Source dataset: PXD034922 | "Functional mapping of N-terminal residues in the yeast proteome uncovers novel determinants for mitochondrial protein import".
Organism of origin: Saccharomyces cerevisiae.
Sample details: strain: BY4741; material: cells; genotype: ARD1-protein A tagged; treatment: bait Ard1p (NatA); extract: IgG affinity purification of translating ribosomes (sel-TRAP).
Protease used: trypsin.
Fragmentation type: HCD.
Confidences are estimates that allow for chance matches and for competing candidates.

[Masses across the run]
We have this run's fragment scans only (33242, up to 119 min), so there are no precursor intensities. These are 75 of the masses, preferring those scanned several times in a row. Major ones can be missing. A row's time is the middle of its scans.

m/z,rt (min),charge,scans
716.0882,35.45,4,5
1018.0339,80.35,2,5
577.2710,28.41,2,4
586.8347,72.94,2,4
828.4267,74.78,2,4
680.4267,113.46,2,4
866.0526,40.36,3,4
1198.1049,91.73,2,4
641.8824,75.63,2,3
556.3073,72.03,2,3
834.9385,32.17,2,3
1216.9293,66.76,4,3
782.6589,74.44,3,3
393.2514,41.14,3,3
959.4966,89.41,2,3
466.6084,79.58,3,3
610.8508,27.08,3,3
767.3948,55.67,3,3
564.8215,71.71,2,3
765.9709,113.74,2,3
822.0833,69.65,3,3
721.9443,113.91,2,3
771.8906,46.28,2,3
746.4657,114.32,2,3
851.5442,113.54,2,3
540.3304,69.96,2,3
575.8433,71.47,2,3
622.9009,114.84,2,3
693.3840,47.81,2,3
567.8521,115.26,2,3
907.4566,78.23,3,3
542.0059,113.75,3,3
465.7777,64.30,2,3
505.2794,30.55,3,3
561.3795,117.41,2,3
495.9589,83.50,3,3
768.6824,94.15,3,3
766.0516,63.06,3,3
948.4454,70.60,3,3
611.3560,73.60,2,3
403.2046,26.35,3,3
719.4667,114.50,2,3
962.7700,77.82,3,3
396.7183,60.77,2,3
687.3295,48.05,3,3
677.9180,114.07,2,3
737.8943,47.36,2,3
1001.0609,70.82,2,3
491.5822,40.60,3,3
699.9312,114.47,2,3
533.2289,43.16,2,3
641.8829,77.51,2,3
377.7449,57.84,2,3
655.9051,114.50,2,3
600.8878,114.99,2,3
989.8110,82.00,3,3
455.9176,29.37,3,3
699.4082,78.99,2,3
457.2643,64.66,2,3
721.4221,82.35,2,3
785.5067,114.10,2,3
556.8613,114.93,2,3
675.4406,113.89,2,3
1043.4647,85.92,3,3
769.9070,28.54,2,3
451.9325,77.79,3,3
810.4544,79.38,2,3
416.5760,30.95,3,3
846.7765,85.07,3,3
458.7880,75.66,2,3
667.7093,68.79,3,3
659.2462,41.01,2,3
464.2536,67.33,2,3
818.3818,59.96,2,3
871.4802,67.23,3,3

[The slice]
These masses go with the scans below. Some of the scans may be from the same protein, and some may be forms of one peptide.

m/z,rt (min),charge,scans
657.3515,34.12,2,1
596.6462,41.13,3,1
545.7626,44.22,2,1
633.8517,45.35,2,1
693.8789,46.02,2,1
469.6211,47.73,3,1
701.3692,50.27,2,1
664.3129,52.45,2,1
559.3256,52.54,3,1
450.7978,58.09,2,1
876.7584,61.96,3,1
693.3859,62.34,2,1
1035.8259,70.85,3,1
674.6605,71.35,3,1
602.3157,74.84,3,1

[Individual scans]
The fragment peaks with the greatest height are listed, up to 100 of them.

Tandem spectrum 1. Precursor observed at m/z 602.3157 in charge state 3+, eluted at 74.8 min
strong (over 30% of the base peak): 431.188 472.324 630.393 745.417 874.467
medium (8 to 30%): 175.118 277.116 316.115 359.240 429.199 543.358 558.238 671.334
Proposed peptide: IDEAIELFEDSAILAR
Confidence: 99%
Source protein: Protein TOM71 (TOM71, P38825)
Fragment ions:
745.417	y7
472.324	y4
874.467	y8
630.393	y6
175.118	y1
359.240	y3
429.199	b4
316.115	int DEA
543.358	y5
671.334	b6
277.116	int FE

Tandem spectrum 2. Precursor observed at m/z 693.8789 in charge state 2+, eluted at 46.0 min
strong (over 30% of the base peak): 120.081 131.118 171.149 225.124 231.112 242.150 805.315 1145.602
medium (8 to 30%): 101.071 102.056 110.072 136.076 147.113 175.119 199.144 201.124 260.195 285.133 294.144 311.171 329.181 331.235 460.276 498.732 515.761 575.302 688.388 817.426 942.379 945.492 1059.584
Proposed peptide: LQSLQEIDEAIK
Confidence: 99%
Source protein: RQC trigger complex subunit RQT4 (RQT4, P36119)
Fragment ions:
1145.602	y10
242.150	b2
225.124	b2-NH3
101.071	imm(Q)
147.113	y1
102.056	imm(E)
945.492	y8
575.302	y5
817.426	y7
329.181	b3
201.124	int SL
260.195	y2
688.388	y6
331.235	y3
460.276	y4
311.171	b3-H2O

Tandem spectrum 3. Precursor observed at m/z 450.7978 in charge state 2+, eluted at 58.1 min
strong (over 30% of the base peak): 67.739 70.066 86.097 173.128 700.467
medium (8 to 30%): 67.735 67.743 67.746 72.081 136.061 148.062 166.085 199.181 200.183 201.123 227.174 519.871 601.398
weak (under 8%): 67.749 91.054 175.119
Proposed peptide: SIVSLLLR
Confidence: 90%
Source protein: DNA damage checkpoint protein LCD1 (LCD1, Q04377)
Fragment ions:
86.097	imm(L/I)
173.128	a2
700.467	y6
201.123	b2
72.081	imm(V)
199.181	int LL-CO
601.398	y5
227.174	int LL
175.119	y1

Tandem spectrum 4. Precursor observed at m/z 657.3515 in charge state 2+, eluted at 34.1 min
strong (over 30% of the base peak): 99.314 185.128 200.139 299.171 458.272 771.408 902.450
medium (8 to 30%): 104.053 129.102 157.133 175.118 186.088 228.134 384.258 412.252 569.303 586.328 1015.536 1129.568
Proposed peptide: LANLMNAQPSVR
Confidence: 99%
Source protein: Mitochondrial escape protein 2 (YME2, P32843)
Fragment ions:
902.450	y8
299.171	b3
771.408	y7
458.272	y4
200.139	int NL-CO
185.128	b2
1015.536	y9
175.118	y1
1129.568	y10
586.328	y5
157.133	a2
228.134	int NL
412.252	b4
104.053	imm(M)
384.258	a4
569.303	y5-NH3
186.088	int AN

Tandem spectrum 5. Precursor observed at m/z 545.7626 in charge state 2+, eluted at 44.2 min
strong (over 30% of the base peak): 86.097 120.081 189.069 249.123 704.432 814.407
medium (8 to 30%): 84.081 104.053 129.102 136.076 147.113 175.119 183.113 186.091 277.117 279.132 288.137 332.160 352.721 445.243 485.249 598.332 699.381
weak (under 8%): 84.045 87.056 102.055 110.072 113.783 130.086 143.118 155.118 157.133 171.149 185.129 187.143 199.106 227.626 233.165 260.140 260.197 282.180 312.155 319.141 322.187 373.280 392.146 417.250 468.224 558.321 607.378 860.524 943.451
Proposed peptide: FEDTIYFR
Confidence: 99%
Source protein: Ribonuclease H2 subunit C (RNH203, Q12338)
Fragment ions:
120.081	imm(F)
86.097	imm(L/I)
814.407	y6
249.123	a2
485.249	y3
699.381	y5
277.117	b2
175.119	y1
598.332	y4
136.076	imm(Y)
943.451	y7
468.224	y3-NH3
102.055	imm(E)
322.187	y2
84.045	imm(E-H2O)
392.146	b3

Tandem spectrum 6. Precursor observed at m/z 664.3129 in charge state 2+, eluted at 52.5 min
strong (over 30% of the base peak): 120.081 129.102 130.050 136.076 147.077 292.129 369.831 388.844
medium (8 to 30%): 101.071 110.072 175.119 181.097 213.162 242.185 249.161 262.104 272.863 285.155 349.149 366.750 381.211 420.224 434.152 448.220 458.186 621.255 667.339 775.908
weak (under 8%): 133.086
Proposed peptide: YQGVIYGIDGDQ
Confidence: 99%
Source protein: Poly(A) ribonuclease POP2 (POP2, P39008)
Fragment ions:
147.077	y1
136.076	imm(Y)
292.129	b2
130.050	y1-NH3
349.149	b3
101.071	imm(Q)
448.220	b4
434.152	y4
420.224	a4
262.104	y2
213.162	int VI
285.155	int QGV

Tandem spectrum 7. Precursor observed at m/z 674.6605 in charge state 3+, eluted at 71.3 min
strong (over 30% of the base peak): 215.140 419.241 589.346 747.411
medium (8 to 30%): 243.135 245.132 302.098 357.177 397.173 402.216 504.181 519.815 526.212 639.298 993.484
Proposed peptide: ELEGDLMLQDMGTGIPFR
Confidence: 90%
Source protein: 18S rRNA (guanine(1575)-N(7))-methyltransferase (BUD23, P25627)
Fragment ions:
419.241	y3
747.411	y7
589.346	y5
215.140	a2
639.298	b6-H2O
302.098	int EGD
243.135	b2
357.177	int LQD
993.484	y9
526.212	b5-H2O
402.216	y3-NH3
245.132	int LM

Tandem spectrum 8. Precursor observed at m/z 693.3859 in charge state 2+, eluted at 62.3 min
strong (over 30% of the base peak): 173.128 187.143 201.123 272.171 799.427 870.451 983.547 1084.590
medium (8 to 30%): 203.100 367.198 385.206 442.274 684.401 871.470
Proposed peptide: SLTTLADELGLPR
Confidence: 99%
Source protein: Poly(A) ribonuclease POP2 (POP2, P39008)
Fragment ions:
173.128	a2
272.171	y2
201.123	b2
1084.590	y10
799.427	y7
983.547	y9
442.274	y4
684.401	y6
385.206	b4-H2O
203.100	int TT

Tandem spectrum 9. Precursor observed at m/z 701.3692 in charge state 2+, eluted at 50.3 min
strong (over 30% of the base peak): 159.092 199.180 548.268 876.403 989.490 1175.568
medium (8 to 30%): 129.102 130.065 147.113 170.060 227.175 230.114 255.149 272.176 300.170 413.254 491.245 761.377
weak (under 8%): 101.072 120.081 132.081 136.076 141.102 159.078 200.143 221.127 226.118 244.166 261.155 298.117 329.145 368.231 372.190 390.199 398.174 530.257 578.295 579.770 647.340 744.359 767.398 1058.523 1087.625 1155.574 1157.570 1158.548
Proposed peptide: IIWLDNVGTENK
Confidence: 99%
Source protein: Ribosome biogenesis protein ENP2 (ENP2, P48234)
Fragment ions:
159.092	imm(W)
199.180	a2
876.403	y8
989.490	y9
1175.568	y10
548.268	y5
272.176	int IW-CO
227.175	b2
129.102	y1-H2O
300.170	int IW
761.377	y7
147.113	y1
413.254	b3
491.245	y4
261.155	y2
329.145	int DNV
647.340	y6
390.199	y3
372.190	y3-H2O
1158.548	y10-NH3
579.770	y10-NH3++
530.257	y5-H2O

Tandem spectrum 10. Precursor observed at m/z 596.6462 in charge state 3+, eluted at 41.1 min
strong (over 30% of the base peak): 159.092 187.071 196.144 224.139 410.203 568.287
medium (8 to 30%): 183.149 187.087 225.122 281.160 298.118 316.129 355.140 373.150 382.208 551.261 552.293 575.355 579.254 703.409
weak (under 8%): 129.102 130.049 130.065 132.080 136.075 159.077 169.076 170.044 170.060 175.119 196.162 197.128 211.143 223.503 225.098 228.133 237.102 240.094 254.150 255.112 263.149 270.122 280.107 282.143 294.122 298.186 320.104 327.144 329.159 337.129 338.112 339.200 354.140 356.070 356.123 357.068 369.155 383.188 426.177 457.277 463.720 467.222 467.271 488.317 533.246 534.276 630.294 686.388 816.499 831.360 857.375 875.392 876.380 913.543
Proposed peptide: SHEIYSGTPIQSISLR
Confidence: 90%
Source protein: Histone-lysine N-methyltransferase, H3 lysine-79 specific (DOT1, Q04089)
Fragment ions:
703.409	y6
575.355	y5
354.140	b3
467.222	b4
857.375	b8-H2O
913.543	y8
225.098	b2
875.392	b8
816.499	y7
175.119	y1
136.075	imm(Y)
686.388	y6-NH3
457.277	y8++
488.317	y4
630.294	b5

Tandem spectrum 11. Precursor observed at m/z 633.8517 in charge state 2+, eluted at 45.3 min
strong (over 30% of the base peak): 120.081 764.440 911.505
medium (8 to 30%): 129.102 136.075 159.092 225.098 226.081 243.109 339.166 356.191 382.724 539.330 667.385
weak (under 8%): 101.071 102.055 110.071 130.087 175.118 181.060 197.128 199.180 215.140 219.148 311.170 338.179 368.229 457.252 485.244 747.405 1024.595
Proposed peptide: QNIFPPLNPAR
Confidence: 99%
Source protein: Ribosome biogenesis protein SSF1 (SSF1, P38789) (or a close relative)
Fragment ions:
764.440	y7
911.505	y8
120.081	imm(F)
243.109	b2
356.191	b3
339.166	b3-NH3
382.724	y7++
226.081	b2-NH3
225.098	b2-H2O
667.385	y6
1024.595	y9
338.179	b3-H2O
101.071	a1
485.244	b4-H2O
747.405	y7-NH3
457.252	y4
175.118	y1

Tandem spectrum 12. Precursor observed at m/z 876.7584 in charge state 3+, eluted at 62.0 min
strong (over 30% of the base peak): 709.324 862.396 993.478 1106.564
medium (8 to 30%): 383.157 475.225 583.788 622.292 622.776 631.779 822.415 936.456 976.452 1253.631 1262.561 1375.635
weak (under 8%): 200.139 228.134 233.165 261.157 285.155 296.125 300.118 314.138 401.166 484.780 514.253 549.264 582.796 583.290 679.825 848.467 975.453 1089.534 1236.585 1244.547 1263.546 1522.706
Proposed peptide: KFGDTPSEPSDTLFLGNLSFNADR
Confidence: 90%
Source protein: Nuclear localization sequence-binding protein (NSR1, P27476)
Fragment ions:
993.478	y9
709.324	y6
1106.564	y10
862.396	b8
936.456	y8
622.292	y5
1253.631	y11
822.415	y7
1375.635	b13
631.779	b12++
976.452	y9-NH3
622.776	b12-H2O++
1262.561	b12
475.225	y4
300.118	int PSD
228.134	int NL
1522.706	b14
1089.534	y10-NH3
200.139	int NL-CO
285.155	int LGN
1236.585	y11-NH3
549.264	b5
401.166	int DTPS
1244.547	b12-H2O
975.453	y9-H2O
514.253	int PSDTL

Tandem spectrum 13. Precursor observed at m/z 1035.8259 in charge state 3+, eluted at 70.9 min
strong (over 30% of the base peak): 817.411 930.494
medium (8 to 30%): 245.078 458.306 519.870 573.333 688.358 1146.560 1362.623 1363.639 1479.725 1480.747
Proposed peptide: EDISSLILDHDLGAYTSESEIEDDAIVR
Confidence: 90%
Source protein: Ribosome biogenesis protein SSF1 (SSF1, P38789) (or a close relative)
Fragment ions:
817.411	y7
930.494	y8
1479.725	b14
1146.560	y10
1362.623	y12
458.306	y4
573.333	y5
245.078	b2
688.358	y6

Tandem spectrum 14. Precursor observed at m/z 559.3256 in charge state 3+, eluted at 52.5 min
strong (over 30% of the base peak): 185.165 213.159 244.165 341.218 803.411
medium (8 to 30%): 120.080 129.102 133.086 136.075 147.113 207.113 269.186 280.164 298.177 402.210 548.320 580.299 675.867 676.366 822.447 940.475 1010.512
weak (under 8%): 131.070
Proposed peptide: IVIPSLLHPAMYPPK
Confidence: 99%
Source protein: Elongator complex protein 4 (ELP4, Q02884)
Fragment ions:
185.165	a2
213.159	b2
341.218	y3
244.165	y2
803.411	y7
136.075	imm(Y)
298.177	int IPS
676.366	y12++ isotope
147.113	y1
280.164	int IPS-H2O
129.102	y1-H2O
675.867	y12++
940.475	y8
402.210	y7++
548.320	int PSLLH

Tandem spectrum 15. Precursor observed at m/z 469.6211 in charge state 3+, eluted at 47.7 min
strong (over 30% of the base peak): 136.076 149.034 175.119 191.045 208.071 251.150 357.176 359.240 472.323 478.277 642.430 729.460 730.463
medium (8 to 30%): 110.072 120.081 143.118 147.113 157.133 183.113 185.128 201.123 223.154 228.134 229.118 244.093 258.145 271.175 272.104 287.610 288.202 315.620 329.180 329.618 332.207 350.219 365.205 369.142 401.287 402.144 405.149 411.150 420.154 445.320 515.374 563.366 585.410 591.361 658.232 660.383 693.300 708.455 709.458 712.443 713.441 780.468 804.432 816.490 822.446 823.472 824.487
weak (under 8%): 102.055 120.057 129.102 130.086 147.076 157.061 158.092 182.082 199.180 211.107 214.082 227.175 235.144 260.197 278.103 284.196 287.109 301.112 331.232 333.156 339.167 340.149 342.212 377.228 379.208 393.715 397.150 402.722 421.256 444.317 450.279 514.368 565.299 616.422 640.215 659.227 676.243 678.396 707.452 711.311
Proposed peptide: HLVAGLSSGLLAIR
Confidence: 99%
Source protein: U3 small nucleolar RNA-associated protein 15 (UTP15, Q04305)
Fragment ions:
472.323	y4
359.240	y3
478.277	b5
729.460	y7
642.430	y6
175.119	y1
251.150	b2
591.361	b6
110.072	imm(H)
228.134	int VAG
585.410	y5
288.202	y2
223.154	a2
822.446	b9
816.490	y8
271.175	y2-NH3
563.366	a6
350.219	b3
660.383	b7-H2O
332.207	b3-H2O
258.145	int GLS
329.180	int AGLS
804.432	b9-H2O
421.256	b4
402.722	b9-H2O++
158.092	y1-NH3
284.196	int LVA
678.396	b7
450.279	a5
342.212	y3-NH3

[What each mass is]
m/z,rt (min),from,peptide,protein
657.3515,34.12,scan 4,LANLMNAQPSVR,YME2
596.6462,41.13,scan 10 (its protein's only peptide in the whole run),SHEIYSGTPIQSISLR,DOT1 (rests on one peptide)
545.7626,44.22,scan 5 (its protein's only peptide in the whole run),FEDTIYFR,RNH203 (rests on one peptide)
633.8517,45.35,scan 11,QNIFPPLNPAR,SSF1 (or a close relative)
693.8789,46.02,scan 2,LQSLQEIDEAIK,RQT4
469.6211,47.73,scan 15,HLVAGLSSGLLAIR,UTP15
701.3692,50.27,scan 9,IIWLDNVGTENK,ENP2
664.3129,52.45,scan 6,YQGVIYGIDGDQ,POP2
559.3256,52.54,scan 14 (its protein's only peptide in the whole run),IVIPSLLHPAMYPPK,ELP4 (rests on one peptide)
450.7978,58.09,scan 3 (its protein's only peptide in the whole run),SIVSLLLR,LCD1 (rests on one peptide)
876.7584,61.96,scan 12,KFGDTPSEPSDTLFLGNLSFNADR,NSR1
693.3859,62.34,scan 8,SLTTLADELGLPR,POP2
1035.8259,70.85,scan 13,EDISSLILDHDLGAYTSESEIEDDAIVR,SSF1 (or a close relative)
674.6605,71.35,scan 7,ELEGDLMLQDMGTGIPFR,BUD23
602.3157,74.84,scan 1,IDEAIELFEDSAILAR,TOM71

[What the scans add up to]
- Scans 6 and 8: 2 peptides of Poly(A) ribonuclease POP2 (POP2, P39008). These scans cover residues 372-384 and 422-433 of its 433 residues.
- Scans 11 and 13: 2 peptides of Ribosome biogenesis protein SSF1 (SSF1, P38789). These scans cover residues 170-180 and 240-267 of its 453 residues. Each could also come from a close relative.